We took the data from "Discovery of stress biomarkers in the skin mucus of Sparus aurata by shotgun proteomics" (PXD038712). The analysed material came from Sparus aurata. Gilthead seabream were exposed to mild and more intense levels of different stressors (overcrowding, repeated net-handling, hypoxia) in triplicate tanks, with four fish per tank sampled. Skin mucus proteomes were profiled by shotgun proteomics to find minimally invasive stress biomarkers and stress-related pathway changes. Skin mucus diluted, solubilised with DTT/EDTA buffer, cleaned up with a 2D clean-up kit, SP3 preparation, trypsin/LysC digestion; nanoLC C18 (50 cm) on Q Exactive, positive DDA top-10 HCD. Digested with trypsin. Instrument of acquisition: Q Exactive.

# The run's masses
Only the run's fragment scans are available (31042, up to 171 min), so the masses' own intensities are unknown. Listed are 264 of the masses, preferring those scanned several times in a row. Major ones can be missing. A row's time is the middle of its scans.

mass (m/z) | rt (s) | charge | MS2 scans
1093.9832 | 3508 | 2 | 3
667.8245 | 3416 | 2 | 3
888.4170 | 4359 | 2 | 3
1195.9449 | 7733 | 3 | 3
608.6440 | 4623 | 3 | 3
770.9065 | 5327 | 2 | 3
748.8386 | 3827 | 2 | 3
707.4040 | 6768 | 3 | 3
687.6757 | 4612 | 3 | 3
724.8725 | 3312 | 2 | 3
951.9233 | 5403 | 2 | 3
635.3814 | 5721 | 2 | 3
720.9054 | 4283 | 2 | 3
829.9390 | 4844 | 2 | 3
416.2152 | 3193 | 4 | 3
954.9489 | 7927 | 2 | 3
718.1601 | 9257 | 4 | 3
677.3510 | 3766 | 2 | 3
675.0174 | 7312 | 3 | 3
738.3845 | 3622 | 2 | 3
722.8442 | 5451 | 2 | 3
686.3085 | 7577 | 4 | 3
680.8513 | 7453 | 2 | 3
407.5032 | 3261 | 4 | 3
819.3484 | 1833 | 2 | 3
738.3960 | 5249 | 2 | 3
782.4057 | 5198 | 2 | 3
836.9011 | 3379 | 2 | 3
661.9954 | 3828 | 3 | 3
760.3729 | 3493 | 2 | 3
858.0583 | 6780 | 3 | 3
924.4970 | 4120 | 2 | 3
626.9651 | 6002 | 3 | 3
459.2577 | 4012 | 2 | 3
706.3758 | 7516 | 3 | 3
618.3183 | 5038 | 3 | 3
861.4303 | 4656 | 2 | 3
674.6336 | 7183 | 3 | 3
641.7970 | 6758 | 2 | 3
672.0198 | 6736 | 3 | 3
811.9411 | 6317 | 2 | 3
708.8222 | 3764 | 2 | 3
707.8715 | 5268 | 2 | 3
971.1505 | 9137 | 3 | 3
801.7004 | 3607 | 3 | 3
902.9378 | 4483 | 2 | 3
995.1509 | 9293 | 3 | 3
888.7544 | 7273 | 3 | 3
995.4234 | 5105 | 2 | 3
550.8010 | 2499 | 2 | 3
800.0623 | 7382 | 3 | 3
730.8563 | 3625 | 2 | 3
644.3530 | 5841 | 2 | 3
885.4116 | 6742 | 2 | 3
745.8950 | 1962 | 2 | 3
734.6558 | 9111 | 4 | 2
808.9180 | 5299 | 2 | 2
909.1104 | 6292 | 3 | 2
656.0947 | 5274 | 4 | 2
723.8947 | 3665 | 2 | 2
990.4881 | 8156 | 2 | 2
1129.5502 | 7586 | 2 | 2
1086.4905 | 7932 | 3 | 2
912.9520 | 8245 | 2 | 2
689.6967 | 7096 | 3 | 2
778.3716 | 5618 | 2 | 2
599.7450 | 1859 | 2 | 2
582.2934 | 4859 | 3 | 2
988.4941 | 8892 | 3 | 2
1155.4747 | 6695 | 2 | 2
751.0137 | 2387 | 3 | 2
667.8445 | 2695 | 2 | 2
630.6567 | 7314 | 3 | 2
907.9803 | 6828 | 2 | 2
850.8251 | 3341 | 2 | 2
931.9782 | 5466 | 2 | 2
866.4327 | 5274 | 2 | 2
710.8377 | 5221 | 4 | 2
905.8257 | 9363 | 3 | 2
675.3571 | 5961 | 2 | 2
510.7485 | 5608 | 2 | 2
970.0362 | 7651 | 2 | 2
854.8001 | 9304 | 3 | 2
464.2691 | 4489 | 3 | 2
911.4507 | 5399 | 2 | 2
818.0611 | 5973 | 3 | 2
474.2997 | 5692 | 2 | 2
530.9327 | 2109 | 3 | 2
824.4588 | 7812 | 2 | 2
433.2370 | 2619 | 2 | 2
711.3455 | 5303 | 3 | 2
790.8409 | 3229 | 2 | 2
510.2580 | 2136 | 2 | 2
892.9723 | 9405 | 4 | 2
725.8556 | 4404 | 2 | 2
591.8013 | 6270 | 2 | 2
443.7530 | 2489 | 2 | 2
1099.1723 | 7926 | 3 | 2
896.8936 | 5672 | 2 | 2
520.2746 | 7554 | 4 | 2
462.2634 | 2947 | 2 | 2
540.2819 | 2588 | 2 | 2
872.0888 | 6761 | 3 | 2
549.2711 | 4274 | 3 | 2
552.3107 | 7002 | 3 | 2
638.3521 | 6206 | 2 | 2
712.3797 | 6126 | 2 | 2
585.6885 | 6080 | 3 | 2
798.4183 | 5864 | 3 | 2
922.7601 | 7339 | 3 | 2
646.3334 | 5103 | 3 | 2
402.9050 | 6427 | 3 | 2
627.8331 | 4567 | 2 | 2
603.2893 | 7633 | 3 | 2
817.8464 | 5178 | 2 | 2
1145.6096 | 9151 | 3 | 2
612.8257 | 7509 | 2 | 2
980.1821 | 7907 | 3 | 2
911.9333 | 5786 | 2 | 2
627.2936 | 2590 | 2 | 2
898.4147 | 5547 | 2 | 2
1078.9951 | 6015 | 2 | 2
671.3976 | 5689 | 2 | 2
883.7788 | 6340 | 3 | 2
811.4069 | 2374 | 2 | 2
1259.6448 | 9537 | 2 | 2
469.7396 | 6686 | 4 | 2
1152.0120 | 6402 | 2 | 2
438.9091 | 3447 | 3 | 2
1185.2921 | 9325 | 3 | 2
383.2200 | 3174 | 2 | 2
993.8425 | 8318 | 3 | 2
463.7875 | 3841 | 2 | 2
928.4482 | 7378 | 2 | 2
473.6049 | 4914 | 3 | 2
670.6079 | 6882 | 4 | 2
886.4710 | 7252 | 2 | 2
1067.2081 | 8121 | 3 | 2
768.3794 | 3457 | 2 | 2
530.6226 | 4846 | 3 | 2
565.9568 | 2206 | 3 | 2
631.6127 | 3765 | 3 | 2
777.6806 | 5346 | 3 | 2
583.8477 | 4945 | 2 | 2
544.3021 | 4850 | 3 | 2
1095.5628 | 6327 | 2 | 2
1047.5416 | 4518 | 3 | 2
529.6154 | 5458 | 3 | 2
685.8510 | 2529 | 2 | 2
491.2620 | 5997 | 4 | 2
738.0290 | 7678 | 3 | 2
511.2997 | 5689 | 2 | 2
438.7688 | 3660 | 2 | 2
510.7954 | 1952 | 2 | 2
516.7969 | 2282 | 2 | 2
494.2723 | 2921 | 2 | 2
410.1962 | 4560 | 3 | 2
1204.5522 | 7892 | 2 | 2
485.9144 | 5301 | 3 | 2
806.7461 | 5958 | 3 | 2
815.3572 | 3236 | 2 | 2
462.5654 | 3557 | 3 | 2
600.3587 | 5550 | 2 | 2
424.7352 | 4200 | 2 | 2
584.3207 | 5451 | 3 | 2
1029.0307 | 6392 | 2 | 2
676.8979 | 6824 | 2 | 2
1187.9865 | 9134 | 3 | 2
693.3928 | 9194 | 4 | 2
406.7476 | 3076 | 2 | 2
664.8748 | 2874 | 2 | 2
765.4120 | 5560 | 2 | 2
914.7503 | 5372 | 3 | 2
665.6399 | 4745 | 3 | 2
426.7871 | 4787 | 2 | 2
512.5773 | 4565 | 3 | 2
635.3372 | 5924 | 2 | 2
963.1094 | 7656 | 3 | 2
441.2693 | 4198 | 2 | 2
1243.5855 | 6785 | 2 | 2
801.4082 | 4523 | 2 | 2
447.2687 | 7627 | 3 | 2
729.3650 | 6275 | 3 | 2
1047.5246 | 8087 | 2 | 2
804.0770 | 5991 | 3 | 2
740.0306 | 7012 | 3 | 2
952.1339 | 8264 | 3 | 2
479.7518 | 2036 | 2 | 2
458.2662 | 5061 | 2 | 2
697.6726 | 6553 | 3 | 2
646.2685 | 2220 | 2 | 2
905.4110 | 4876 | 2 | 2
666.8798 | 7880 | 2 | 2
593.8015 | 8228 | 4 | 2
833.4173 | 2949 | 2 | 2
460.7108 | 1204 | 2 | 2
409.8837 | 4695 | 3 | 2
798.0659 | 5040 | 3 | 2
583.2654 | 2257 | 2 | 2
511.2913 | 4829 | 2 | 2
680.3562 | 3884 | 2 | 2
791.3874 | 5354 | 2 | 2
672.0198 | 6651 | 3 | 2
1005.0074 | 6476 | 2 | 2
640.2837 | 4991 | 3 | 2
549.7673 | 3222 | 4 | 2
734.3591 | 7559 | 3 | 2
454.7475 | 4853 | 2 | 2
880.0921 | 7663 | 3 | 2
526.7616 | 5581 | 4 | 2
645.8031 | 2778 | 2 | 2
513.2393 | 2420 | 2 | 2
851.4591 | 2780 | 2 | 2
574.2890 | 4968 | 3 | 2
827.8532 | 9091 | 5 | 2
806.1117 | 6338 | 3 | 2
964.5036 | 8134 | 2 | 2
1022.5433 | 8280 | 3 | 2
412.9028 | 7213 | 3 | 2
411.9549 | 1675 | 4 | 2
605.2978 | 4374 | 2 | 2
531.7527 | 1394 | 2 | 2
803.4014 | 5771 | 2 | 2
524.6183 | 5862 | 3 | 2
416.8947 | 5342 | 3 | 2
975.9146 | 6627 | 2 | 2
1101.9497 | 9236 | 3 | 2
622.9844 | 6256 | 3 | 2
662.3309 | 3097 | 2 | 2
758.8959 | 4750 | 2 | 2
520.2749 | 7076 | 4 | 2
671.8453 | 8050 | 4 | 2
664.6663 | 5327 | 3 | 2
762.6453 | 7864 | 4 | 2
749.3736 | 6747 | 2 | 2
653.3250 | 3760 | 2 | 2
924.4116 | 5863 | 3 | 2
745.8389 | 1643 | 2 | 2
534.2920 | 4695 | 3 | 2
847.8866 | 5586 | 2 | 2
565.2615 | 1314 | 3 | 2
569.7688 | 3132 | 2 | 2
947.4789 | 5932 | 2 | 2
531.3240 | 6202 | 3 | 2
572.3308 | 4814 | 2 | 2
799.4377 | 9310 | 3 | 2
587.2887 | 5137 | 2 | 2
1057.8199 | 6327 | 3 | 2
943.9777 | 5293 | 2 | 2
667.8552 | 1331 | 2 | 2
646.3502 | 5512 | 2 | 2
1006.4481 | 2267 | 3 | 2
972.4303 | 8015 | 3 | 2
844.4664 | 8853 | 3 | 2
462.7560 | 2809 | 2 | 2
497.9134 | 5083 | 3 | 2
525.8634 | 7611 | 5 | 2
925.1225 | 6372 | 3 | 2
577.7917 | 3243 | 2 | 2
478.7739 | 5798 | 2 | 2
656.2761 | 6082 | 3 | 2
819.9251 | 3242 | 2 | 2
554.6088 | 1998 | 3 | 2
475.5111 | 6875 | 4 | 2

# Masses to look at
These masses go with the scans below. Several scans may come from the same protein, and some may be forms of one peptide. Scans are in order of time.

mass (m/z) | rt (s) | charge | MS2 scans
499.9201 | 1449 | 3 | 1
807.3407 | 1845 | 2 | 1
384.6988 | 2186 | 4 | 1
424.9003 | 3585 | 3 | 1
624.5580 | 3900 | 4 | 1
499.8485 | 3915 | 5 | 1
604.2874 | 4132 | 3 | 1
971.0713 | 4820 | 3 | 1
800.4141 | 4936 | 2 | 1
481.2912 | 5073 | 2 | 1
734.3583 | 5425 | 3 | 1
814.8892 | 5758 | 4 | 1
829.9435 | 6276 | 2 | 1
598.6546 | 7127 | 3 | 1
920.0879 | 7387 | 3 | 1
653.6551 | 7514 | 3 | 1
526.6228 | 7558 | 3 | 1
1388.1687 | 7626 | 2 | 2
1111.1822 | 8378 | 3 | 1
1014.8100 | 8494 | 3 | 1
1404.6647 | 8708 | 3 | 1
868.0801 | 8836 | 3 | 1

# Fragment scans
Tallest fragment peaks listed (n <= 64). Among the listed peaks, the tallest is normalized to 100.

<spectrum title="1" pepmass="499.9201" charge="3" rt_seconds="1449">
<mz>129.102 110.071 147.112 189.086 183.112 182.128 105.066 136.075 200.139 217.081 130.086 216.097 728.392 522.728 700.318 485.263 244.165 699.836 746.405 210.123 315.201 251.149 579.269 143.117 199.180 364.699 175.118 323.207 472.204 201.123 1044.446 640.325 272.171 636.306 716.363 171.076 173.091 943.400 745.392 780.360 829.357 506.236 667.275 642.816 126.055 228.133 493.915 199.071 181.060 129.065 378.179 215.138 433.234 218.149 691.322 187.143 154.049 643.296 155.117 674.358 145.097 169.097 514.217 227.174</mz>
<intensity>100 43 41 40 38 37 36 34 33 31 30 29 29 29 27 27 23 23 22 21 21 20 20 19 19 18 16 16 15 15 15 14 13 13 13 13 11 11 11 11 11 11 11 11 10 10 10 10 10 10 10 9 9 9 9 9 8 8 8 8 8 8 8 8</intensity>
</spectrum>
Labelled peaks: imm H 110.071, y1-H2O 129.102, y1-NH3 130.086, y1 147.112, a2 200.139, y2-NH3 201.123, b2-H2O 210.123, y2 218.149, b2 228.133, b3-H2O 323.207, y3 378.179, y8++ 472.204, parent-H2O+++ 493.915, y4 506.236, y9-NH3++ 514.217, y9++ 522.728, y10++ 579.269, y5 643.296, y6 700.318, y7 829.357, y8 943.400, y9 1044.446
Call: QVILTNEGHQC[Carbamidomethyl]AK (very strong, 99%)

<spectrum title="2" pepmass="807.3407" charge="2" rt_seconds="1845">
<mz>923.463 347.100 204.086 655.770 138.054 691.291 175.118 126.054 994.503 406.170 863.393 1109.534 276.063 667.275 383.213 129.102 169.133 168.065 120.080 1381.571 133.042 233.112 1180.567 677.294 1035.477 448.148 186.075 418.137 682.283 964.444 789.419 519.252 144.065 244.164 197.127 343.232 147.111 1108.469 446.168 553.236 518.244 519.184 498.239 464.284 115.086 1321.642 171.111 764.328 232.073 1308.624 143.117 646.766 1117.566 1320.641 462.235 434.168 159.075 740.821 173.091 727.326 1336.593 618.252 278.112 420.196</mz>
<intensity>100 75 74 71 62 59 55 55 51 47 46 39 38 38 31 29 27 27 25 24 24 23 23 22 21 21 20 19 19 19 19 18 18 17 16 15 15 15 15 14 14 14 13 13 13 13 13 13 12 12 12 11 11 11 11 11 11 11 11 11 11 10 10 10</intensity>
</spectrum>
Labelled peaks: imm C(cam) 133.042, y2 233.112, internal-AC[Carbamidomethyl]D 347.100, internal-AC[Carbamidomethyl]DA 418.137, b4-H2O 420.196, internal-C[Carbamidomethyl]DAV 446.168, internal-TAC[Carbamidomethyl]D 448.148, b10++ 518.244, b5 553.236, b12-H2O++ 646.766, b12++ 655.770, b6 667.275, b13-H2O++ 682.283, b13++ 691.291, b14++ 740.821, b7 764.328, b8 863.393, b9 964.444, b10 1035.477, b13 1381.571
Call: GDKHDNPVTAC[Carbamidomethyl]DAVD (strong, 90%)

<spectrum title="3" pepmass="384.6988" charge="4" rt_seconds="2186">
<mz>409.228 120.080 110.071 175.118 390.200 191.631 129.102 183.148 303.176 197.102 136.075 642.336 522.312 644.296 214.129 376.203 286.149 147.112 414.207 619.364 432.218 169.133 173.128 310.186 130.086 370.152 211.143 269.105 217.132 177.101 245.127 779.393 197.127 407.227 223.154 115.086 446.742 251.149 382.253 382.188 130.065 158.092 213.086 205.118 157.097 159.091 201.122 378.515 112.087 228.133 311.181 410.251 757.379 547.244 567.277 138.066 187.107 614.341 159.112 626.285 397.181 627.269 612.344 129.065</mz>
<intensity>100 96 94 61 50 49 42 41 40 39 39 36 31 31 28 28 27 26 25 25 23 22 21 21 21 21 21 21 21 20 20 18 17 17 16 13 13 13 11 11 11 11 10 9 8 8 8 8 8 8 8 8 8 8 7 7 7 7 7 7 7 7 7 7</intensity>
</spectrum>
Labelled peaks: imm H 110.071, imm R-NH3 112.087, y1-NH3 158.092, y1 175.118, b2-NH3 197.102, b2 214.129, y2-NH3 286.149, y2 303.176, b3 311.181, internal-TMH 370.152, internal-MHI 382.188, a4 382.253, b7++ 390.200, b4 410.251, y3-H2O 414.207, y3 432.218, b8++ 446.742, y4 547.244, a6 614.341, y5-H2O 626.285, y5-NH3 627.269, b6 642.336, y5 644.296, y6 757.379, b7 779.393
Call: GRPVTMHIPDEQR (very strong, 99%)

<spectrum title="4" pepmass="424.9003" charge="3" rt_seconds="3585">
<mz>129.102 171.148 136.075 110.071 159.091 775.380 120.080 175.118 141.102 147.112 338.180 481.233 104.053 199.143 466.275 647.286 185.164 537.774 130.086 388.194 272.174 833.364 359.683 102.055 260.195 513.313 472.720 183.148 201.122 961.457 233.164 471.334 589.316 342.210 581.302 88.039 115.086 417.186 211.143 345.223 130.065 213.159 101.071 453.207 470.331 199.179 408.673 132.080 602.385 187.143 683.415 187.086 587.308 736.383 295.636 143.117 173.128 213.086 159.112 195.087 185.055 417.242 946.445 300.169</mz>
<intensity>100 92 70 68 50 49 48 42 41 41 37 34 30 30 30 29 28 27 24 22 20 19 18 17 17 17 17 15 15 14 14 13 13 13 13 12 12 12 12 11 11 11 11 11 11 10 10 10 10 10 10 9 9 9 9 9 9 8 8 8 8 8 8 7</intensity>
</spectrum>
Labelled peaks: -
Call: none found

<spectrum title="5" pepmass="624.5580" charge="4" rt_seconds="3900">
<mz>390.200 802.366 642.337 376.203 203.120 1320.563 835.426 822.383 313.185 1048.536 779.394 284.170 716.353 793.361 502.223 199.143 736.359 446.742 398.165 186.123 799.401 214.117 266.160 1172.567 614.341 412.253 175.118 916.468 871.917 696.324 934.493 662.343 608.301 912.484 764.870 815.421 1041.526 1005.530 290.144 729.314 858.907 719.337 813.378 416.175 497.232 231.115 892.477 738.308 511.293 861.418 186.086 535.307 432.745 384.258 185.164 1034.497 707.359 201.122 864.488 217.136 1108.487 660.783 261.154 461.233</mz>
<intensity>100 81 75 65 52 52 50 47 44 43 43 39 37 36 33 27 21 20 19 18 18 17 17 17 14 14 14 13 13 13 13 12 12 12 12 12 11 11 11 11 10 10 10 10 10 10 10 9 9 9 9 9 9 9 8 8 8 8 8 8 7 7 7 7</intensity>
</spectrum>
Compared with scan 3, the neutral mass is about 959.44 Da heavier. The peaks in common include scan 3's b6, b7, b7++ and b8++.
Labelled peaks: y2-H2O 266.160, y2 284.170, b7++ 390.200, b8++ 446.742, b5 511.293, b11-H2O++ 608.301, a6 614.341, b6 642.337, y11++ 696.324, b7 779.394, y13-H2O++ 793.361, y13++ 802.366, y14++ 858.907, b8 892.477
Call: GRPVTMHIPDEQRESYSIDHK (strong, 90%)

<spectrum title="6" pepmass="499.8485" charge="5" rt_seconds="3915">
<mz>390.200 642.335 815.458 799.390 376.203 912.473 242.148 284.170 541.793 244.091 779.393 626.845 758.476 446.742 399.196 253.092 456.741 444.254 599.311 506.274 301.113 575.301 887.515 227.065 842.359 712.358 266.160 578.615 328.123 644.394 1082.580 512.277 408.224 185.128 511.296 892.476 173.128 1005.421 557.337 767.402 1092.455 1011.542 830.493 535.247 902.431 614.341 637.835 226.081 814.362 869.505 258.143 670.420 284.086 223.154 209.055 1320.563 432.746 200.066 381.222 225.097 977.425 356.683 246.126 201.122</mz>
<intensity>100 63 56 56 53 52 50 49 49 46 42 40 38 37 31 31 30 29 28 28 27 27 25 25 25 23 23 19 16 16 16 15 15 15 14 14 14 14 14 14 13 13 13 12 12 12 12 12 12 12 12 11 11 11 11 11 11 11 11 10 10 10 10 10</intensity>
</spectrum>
The same neutral mass as scan 5, at another charge and at about the same time. Recurring here: that scan's b5, b6, b7, b7++, b8, b8++ and y2.
Labelled peaks: y2-H2O 266.160, y2 284.170, b7++ 390.200, y3 399.196, b8++ 446.742, b5 511.296, y4 512.277, y13+++ 535.247, b15+++ 578.615, y5 599.311, a6 614.341, b6 642.335, b7 779.393, b8 892.476
Call: GRPVTMHIPDEQRESYSIDHK (strong, 90%)
Probably co-isolated: DQGIAVLSHGELEK, charge 3, m/z 499.26; its peaks: b2 244.091, b3 301.113, y5 575.301, y6 712.358, y7 799.390, y8 912.473, y9 1011.542, y10 1082.580

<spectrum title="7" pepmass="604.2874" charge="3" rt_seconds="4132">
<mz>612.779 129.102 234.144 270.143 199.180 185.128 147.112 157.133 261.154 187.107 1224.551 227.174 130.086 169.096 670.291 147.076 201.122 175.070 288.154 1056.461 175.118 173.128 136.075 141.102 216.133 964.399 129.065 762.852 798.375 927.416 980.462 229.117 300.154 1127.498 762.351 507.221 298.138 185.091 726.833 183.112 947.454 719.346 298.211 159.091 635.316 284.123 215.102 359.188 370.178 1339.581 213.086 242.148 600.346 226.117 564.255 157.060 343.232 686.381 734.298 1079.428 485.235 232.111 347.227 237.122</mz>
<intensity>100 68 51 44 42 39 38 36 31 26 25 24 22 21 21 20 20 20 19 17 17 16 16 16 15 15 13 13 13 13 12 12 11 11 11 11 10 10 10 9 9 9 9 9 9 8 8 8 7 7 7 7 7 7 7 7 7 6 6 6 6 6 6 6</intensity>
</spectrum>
Labelled peaks: y1-H2O 129.102, y1-NH3 130.086, imm Y 136.075, internal-PA-CO 141.102, a2 147.076, y1 147.112, b2-H2O 157.060, internal-LA-CO 157.133, internal-PA 169.096, internal-SL-CO 173.128, b2 175.070, internal-SL-H2O 183.112, internal-DP-CO 185.091, internal-LA 185.128, internal-SL 201.122, internal-DP 213.086, internal-LD 229.117, y2 261.154, b3-H2O 270.143, internal-DPA 284.123, b3 288.154, internal-PAE 298.138, internal-LAL 298.211, internal-ALD 300.154, b4 359.188, y4 507.221, y9++ 564.255, y10++ 612.779, y5 635.316, y11++ 670.291, y12++ 726.833, y13++ 762.351, y13++ isotope 762.852, y6 798.375, y7 927.416, y8 1056.461, y9 1127.498, y10 1224.551, y11 1339.581
Call: SSLALDPAEEYKMDNK (very strong, 99%)

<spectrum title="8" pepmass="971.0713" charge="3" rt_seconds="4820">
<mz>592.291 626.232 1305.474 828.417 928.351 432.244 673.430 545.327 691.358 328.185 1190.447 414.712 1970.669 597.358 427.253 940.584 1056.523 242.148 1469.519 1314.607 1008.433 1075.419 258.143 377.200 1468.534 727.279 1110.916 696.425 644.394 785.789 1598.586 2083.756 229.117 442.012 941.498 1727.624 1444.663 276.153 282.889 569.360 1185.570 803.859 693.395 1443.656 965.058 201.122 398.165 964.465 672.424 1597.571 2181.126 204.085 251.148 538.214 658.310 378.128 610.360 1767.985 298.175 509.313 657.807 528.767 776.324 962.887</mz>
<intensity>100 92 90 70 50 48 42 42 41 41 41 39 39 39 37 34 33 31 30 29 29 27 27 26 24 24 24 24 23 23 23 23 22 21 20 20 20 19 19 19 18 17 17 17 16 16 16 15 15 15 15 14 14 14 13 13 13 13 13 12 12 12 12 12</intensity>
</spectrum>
Labelled peaks: internal-DI-CO 201.122, internal-DI 229.117, internal-IH 251.148, y2-H2O 258.143, y2 276.153, y3 377.200, internal-FDD 378.128, y7++ 414.712, y9++ 528.767, b10++ 538.214, y5 592.291, b6 626.232, y11++ 657.807, y11++ isotope 658.310, y6 691.358, b7 727.279, y13++ 803.859, y7 828.417, b9 928.351, y8 941.498, parent-H2O+++ 965.058, y9 1056.523, b10 1075.419, b19++ 1110.916, y10 1185.570, b11 1190.447, b12 1305.474, y11 1314.607, y12 1443.656, y12 isotope 1444.663, b13 1468.534, b14 1597.571, b14 isotope 1598.586, b17 1970.669, b18 2083.756
Call: C[Pyro-carbamidomethyl]RGPGDTSNFDDYEEEDIHVSQTEK (moderate, 70%); or something unlisted (very weak, 30%)

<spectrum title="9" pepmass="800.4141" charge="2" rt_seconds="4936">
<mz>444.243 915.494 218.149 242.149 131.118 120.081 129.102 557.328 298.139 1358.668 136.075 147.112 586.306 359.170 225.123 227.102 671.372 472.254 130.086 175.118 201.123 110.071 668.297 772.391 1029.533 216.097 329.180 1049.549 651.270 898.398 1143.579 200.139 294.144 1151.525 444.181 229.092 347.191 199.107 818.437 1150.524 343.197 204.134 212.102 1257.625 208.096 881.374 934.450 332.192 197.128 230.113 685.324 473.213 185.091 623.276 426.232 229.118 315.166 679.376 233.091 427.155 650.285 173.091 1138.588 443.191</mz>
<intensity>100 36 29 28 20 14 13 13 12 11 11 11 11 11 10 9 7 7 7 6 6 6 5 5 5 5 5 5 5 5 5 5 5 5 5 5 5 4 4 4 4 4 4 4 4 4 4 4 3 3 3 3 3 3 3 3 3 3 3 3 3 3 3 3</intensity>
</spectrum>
Labelled peaks: imm F 120.081, y1-H2O 129.102, y1-NH3 130.086, y1 147.112, internal-PE-CO 199.107, y2-H2O 200.139, y2-NH3 201.123, internal-NP 212.102, internal-TN 216.097, y2 218.149, b2-NH3 225.123, internal-PE 227.102, internal-NN 229.092, internal-QT 230.113, b2 242.149, internal-PEA 298.139, y3-H2O 329.180, b3 343.197, y3 347.191, internal-NPF 359.170, y4-H2O 426.232, internal-TNNN 444.181, y4 444.243, internal-PFNI 472.254, internal-NNPF 473.213, y5 557.328, b6-NH3 668.297, y6 671.372, b6 685.324, y7 818.437, y8 915.494, y9 1029.533, y10 1143.579, y11 1257.625, y12 1358.668
Call: LQTNNNPFNIPEAK (strong, 90%)

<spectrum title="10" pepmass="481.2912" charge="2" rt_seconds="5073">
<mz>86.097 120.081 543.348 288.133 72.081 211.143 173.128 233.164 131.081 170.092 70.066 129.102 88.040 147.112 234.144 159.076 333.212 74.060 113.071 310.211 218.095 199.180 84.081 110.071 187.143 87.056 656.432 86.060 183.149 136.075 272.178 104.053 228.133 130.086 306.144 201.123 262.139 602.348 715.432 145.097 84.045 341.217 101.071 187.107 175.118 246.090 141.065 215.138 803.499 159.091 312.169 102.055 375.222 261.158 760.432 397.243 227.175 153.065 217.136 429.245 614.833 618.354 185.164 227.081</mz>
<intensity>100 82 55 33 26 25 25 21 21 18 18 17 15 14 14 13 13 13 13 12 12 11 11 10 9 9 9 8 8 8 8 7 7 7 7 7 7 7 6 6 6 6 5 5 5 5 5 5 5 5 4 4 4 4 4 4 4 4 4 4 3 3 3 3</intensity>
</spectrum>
Labelled peaks: imm P 70.066, imm V 72.081, imm T 74.060, imm K-NH3 84.081, imm L/I 86.097, imm F 120.081, y1-H2O 129.102, y1-NH3 130.086, a2 131.081, b2-H2O 141.065, y1 147.112, b2 159.076, internal-IP-CO 183.149, internal-VS 187.107, internal-IP 211.143, y4-NH3++ 215.138, internal-FI-CO 233.164, y2 234.144, internal-FI 261.158, y5++ 272.178, b3-H2O 288.133, b3 306.144, internal-PLV 310.211, y3 333.212, internal-PLVS 397.243, y5 543.348, y6 656.432, y7 803.499
Call: GTFIPLVSK (very strong, 99%)

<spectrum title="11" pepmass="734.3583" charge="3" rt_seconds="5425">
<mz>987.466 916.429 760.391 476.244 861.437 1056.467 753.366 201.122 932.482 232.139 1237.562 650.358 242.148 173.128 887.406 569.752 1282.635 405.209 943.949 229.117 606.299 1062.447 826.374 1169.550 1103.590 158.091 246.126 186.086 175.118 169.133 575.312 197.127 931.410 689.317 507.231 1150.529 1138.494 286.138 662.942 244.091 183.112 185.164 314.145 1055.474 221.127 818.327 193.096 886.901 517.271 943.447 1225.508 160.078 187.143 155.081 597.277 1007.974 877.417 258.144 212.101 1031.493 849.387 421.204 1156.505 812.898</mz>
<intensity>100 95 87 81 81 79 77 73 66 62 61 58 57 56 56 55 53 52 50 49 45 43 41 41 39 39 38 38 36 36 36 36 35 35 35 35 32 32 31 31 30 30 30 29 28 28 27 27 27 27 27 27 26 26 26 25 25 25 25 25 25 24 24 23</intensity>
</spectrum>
Labelled peaks: a2 246.126, y4 405.209, y5 476.244, b10-H2O++ 569.752, y6 575.312, b5 597.277, y8 760.391, y9 861.437, y10 932.482, b9 1055.474, b10-H2O 1138.494, b10 1156.505
Call: C[Carbamidomethyl]LSVHPDM[Oxidation]VTIATGQVAGNSK (strong, 90%)

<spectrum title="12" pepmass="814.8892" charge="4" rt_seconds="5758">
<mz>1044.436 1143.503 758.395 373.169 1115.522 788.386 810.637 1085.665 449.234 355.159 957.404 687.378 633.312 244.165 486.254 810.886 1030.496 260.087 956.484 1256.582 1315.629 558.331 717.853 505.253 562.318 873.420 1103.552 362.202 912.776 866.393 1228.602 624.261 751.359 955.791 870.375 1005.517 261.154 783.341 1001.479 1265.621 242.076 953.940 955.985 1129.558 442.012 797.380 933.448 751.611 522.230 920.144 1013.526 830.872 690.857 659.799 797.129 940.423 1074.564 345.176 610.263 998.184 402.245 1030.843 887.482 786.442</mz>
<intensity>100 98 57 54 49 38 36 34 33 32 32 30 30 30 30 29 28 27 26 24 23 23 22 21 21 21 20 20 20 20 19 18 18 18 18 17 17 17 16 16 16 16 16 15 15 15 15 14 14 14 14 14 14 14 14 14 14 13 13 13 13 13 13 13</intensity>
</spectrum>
Labelled peaks: y3 261.154, y4-NH3 345.176, y4 362.202, y5 449.234, b5 522.230, y6 562.318, b12++ 624.261, y12++ 633.312, y30++++ 797.129, y30++++ isotope 797.380, parent-NH3++++ 810.637, parent-NH3++++ isotope 810.886, b16++ 830.872, b17++ 866.393, y18++ 955.985, y18++ isotope 956.484, y19++ 1005.517, y10 1013.526, y12 1265.621
Call: APSHEYGGHSSHVTNVAFLHDNSHLISTGGK (strong, 90%)
Probably co-isolated: VLAVNGVGEAEDEEDQVEGVQVR, charge 3, m/z 814.40; its peaks: y3 402.245, y5 558.331, y6 687.378, y7 786.442

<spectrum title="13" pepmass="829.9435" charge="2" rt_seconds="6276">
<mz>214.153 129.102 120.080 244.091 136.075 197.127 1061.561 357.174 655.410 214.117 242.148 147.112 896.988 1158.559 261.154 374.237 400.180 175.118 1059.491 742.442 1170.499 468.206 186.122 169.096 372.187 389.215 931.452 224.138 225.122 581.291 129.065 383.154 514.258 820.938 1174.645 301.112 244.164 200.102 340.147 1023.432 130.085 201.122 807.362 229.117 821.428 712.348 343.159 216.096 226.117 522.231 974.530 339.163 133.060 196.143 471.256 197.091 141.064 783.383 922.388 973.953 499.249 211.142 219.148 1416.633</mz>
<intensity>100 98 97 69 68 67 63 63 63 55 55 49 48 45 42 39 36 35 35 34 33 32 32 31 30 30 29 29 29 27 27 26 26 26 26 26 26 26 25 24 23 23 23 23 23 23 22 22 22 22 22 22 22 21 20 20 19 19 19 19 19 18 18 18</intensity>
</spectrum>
Labelled peaks: y1-H2O 129.102, y1-NH3 130.085, y1 147.112, a2 214.153, b2-H2O 224.138, b2-NH3 225.122, b2 242.148, y2 261.154, b3-H2O 339.163, b3-NH3 340.147, b3 357.174, y3 374.237, b4-NH3 468.206, b5-NH3 581.291, y6 655.410, y7 742.442, parent-H2O++ 820.938, parent-NH3++ 821.428, y9 974.530, y10 1061.561, y11 1174.645
Call: QLDQLSTMSPALLNK (very strong, 99%)
Probably co-isolated: QLFVFTDGEVC[Carbamidomethyl]NTK, charge 2, m/z 829.40; its peaks: b3 389.215, y4 522.231, y7 807.362, y8 922.388, y9 1023.432, y10 1170.499, y12 1416.633

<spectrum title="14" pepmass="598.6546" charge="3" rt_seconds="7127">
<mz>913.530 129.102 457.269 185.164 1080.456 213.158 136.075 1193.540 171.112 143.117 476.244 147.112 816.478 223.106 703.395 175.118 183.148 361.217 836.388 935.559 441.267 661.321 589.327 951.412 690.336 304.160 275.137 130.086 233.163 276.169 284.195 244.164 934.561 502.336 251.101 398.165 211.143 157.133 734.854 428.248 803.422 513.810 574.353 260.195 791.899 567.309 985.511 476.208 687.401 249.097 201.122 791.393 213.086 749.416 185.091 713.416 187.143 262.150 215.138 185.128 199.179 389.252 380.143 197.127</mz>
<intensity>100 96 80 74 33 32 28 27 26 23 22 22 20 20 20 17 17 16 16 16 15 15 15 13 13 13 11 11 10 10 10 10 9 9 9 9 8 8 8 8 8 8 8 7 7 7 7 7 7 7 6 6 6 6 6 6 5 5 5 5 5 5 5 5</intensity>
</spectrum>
Labelled peaks: y1 175.118, a2 185.164, b2 213.158, y2 262.150, y3 361.217, internal-LFK 389.252, y8++ 476.208, y4 476.244, internal-LFKI 502.336, y5 589.327, y11++ 661.321, y12++ 734.854, y13++ 791.393, y13++ isotope 791.899, y7 836.388, y8 951.412, y9 1080.456, y10 1193.540
Call: LVLFKIEDSC[Carbamidomethyl]IDVSR (very strong, 99%)

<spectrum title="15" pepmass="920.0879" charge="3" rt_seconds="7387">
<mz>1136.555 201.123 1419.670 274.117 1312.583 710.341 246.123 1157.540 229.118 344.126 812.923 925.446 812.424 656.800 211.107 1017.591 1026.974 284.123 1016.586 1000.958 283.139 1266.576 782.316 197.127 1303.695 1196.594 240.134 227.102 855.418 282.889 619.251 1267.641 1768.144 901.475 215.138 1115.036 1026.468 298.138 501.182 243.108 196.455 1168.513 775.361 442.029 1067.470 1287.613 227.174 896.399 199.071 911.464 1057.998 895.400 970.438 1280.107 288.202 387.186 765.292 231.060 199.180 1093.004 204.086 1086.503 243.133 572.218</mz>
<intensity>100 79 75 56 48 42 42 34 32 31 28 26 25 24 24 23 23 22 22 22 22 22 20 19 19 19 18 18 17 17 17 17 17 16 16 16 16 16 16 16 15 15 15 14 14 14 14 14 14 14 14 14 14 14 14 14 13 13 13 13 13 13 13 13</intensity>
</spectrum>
Labelled peaks: a2 201.123, b2-H2O 211.107, b2 229.118, internal-PAD 284.123, b3-H2O 298.138, internal-PMD 344.126, internal-PMDFQ 619.251, y12++ 710.341, internal-PMDFQY 782.316, y9 1136.555, y19++ 1157.540, y12 1419.670
Call: EVSEPMDFQYLPADPDEYRLSEK (weak, 60%); or something unlisted (weak, 40%)

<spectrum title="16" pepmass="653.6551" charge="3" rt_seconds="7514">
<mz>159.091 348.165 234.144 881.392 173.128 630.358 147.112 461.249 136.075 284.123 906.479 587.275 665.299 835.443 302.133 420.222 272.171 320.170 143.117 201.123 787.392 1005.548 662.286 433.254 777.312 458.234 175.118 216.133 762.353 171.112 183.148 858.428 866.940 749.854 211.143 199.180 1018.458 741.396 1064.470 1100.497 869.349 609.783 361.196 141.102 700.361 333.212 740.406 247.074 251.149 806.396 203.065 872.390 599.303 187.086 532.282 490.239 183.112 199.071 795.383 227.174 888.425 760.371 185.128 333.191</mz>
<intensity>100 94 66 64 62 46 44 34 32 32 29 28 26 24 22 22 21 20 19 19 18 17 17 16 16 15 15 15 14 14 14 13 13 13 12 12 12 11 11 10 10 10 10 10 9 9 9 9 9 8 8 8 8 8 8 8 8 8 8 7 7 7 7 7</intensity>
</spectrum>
Labelled peaks: y1 147.112, imm W 159.091, a2 183.112, internal-PL-CO 183.148, internal-PL 211.143, y2-H2O 216.133, y2 234.144, internal-HL 251.149, a3 320.170, b3 348.165, y3 420.222, a4 433.254, b4 461.249, y10++ 599.303, y5 630.358, b11++ 665.299, y6-H2O 740.406, y6-NH3 741.396, y12++ 749.854, b6 762.353, y13++ 806.396, b9 1064.470
Call: [Gln->pyro-Glu]-QVHLWDTNSHQPLWSK (very strong, 99%)

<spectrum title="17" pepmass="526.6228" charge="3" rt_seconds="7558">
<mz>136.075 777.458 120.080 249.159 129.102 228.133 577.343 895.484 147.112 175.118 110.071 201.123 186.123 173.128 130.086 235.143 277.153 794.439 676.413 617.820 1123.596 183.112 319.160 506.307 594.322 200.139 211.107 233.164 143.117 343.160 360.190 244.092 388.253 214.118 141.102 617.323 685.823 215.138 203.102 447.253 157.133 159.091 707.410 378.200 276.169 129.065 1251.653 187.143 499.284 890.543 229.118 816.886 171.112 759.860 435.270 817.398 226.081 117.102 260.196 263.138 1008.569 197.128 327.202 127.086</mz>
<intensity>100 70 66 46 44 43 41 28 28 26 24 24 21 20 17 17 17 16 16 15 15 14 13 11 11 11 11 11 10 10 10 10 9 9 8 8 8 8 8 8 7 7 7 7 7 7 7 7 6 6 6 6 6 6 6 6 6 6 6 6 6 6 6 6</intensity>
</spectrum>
Labelled peaks: imm F 120.080, y1-H2O 129.102, y1-NH3 130.086, y1 147.112, a2 200.139, b2-NH3 211.107, b2 228.133, y3 319.160, b3 327.202, internal-VQD 343.160, y4 447.253, y5 594.322, y11-H2O++ 617.323, y11-NH3++ 617.820, y6 707.410, y7 794.439, y8 895.484, y9 1008.569, y10 1123.596, y11 1251.653
Call: INVQDITSLFKGDK (very strong, 99%)

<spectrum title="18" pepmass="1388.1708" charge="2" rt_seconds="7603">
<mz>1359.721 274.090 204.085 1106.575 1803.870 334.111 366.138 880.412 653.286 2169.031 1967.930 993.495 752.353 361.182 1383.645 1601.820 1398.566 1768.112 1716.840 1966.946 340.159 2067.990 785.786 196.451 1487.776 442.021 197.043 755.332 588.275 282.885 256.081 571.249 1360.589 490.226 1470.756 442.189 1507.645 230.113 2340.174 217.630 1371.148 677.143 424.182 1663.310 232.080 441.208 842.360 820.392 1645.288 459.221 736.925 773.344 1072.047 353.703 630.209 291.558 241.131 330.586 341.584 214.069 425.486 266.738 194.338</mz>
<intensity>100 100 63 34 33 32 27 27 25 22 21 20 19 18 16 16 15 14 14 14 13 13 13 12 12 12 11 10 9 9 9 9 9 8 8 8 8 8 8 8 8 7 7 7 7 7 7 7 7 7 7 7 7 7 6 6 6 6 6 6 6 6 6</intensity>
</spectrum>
Labelled peaks: -
Call: no confident match

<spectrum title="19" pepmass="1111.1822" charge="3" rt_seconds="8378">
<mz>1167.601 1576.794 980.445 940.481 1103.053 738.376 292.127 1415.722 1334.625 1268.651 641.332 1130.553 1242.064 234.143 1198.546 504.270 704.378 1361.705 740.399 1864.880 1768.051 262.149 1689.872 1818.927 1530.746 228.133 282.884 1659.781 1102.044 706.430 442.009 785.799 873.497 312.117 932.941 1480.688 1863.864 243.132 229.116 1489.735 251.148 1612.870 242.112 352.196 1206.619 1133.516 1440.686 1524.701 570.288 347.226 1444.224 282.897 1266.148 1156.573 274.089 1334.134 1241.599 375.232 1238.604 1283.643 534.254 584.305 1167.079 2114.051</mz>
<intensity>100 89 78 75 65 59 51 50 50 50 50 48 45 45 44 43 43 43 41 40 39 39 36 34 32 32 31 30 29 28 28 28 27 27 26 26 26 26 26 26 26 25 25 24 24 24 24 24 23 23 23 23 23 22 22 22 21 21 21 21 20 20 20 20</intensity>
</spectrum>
Labelled peaks: -
Call: unassigned

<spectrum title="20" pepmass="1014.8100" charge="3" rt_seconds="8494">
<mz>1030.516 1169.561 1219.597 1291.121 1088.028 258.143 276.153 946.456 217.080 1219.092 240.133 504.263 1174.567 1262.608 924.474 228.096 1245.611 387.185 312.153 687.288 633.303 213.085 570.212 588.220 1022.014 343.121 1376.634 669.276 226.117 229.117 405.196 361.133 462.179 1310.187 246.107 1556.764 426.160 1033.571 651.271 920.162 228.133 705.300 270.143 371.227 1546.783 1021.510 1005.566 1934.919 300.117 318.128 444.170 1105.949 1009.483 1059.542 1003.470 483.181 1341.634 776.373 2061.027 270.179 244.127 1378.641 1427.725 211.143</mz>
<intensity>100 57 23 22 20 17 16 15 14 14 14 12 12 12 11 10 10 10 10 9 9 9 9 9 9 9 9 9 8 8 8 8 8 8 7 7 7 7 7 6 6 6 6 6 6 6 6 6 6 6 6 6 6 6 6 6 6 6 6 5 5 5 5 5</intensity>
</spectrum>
Labelled peaks: b2 228.133, y8 946.456, y9 1059.542, y10 1174.567, y11 1245.611, y12 1376.634
Call: QVHENMDIDKIDDLMADITEQQDVAR (weak, 60%); or something unlisted (weak, 40%)

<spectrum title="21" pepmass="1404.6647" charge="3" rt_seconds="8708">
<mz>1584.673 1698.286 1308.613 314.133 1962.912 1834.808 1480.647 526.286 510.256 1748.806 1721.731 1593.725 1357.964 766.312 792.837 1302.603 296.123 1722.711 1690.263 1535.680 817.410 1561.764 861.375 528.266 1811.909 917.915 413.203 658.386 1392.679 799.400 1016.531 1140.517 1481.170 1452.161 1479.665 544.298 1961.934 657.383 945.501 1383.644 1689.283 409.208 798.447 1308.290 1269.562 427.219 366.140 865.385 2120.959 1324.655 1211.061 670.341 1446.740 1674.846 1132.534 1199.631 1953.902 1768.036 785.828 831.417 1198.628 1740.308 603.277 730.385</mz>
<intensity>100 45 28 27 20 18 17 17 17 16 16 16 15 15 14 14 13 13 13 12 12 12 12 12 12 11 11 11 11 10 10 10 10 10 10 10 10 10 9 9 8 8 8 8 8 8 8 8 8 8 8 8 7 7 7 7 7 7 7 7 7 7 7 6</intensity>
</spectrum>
Labelled peaks: internal-PDT-H2O 296.123, internal-PDT 314.133, internal-PDTL 427.219, internal-PDTLT 528.266, b6 603.277, y6 766.312, y13++ 792.837, b8-H2O 799.400, b8 817.410, y14++ 861.375, y7 865.385, y15++ 917.915, y9 1140.517, y10 1269.562, y34+++ 1308.290, y25++ 1479.665, y13 1584.673, y29-H2O++ 1689.283, y29++ 1698.286, y14 1721.731, y30-NH3++ 1740.308, y30++ 1748.806, y15 1834.808, b35++ 1961.934
Call: AAFPDTLTPIVQGHTDELWGLDIHPSMEQFVTC[Carbamidomethyl]SQDR (strong, 90%)

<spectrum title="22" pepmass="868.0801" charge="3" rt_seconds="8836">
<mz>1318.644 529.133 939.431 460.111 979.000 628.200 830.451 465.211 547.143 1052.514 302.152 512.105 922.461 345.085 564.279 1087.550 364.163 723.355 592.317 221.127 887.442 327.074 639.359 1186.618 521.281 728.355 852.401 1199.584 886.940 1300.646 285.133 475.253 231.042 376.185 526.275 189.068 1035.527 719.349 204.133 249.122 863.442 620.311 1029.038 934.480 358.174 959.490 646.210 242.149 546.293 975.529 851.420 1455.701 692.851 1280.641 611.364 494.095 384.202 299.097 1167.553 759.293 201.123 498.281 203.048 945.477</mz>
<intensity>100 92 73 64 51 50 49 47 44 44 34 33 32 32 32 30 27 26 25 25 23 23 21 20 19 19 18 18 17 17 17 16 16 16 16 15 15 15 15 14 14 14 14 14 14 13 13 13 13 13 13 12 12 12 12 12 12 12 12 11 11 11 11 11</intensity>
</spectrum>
Labelled peaks: internal-VT 201.123, y2 204.133, internal-AAV 242.149, internal-FH 285.133, b3-H2O 327.074, b3 345.085, y3 364.163, internal-VFH 384.202, b4 460.111, y4 465.211, b5-H2O 529.133, b5 547.143, y5 564.279, b6-H2O 628.200, b6 646.210, y13-H2O++ 719.349, y13++ 728.355, b7 759.293, y15++ 851.420, y16++ 886.940, y16++ isotope 887.442, y17++ 922.461, y9 975.529, y18++ 979.000, y12 1318.644, y13 1455.701
Call: C[Carbamidomethyl]SN[Ammonia-loss]DSVLAAVFHPMDANLIVTC[Carbamidomethyl]GK (moderate, 65%); or something unlisted (very weak, 35%)

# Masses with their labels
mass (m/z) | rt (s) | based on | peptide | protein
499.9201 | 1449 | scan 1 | QVILTNEGHQC[Carbamidomethyl]AK | ATP6V1H
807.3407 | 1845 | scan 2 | GDKHDNPVTAC[Carbamidomethyl]DAVD | CASP6
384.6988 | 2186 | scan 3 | GRPVTMHIPDEQR | EML2
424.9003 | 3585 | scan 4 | unknown | -
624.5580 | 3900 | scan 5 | GRPVTMHIPDEQRESYSIDHK | EML2
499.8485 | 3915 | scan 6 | GRPVTMHIPDEQRESYSIDHK | EML2
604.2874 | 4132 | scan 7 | SSLALDPAEEYKMDNK | CASP6
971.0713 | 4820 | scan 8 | C[Pyro-carbamidomethyl]RGPGDTSNFDDYEEEDIHVSQTEK (uncertain) | prkacba, if the peptide is right
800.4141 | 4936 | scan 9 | LQTNNNPFNIPEAK | rela
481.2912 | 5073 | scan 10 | GTFIPLVSK | COPB2
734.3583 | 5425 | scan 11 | C[Carbamidomethyl]LSVHPDM[Oxidation]VTIATGQVAGNSK | EML2
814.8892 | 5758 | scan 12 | APSHEYGGHSSHVTNVAFLHDNSHLISTGGK | EML2
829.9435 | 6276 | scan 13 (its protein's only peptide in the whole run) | QLDQLSTMSPALLNK | SCYL2 (rests on one peptide)
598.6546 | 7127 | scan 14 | LVLFKIEDSC[Carbamidomethyl]IDVSR | Cofilin-1-like (A0A671YQQ7)
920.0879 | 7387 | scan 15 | EVSEPMDFQYLPADPDEYRLSEK (uncertain) | rela, if the peptide is right
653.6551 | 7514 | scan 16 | [Gln->pyro-Glu]-QVHLWDTNSHQPLWSK | EML2
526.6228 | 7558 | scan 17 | INVQDITSLFKGDK | CASP6
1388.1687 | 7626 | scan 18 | unknown | -
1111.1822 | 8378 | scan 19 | unknown | -
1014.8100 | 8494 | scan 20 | QVHENMDIDKIDDLMADITEQQDVAR (uncertain) | chmp4c, if the peptide is right
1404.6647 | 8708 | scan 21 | AAFPDTLTPIVQGHTDELWGLDIHPSMEQFVTC[Carbamidomethyl]SQDR | EML2
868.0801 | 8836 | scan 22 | C[Carbamidomethyl]SN[Ammonia-loss]DSVLAAVFHPMDANLIVTC[Carbamidomethyl]GK (uncertain) | EML2, if the peptide is right

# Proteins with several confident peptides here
- Scans 2, 7 and 17: 3 peptides of Caspase-6 (CASP6, A0A671WSW7). These scans cover residues 51-66, 158-171 and 189-203 of its 313 residues.
- Scans 3, 5, 6, 11, 12, 16 and 21: 6 peptides of EMAP like 2 (EML2, A0A671WED7). These scans cover residues 177-197, 260-280, 513-565 and 759-789 of its 799 residues. Scan 22 may belong here too.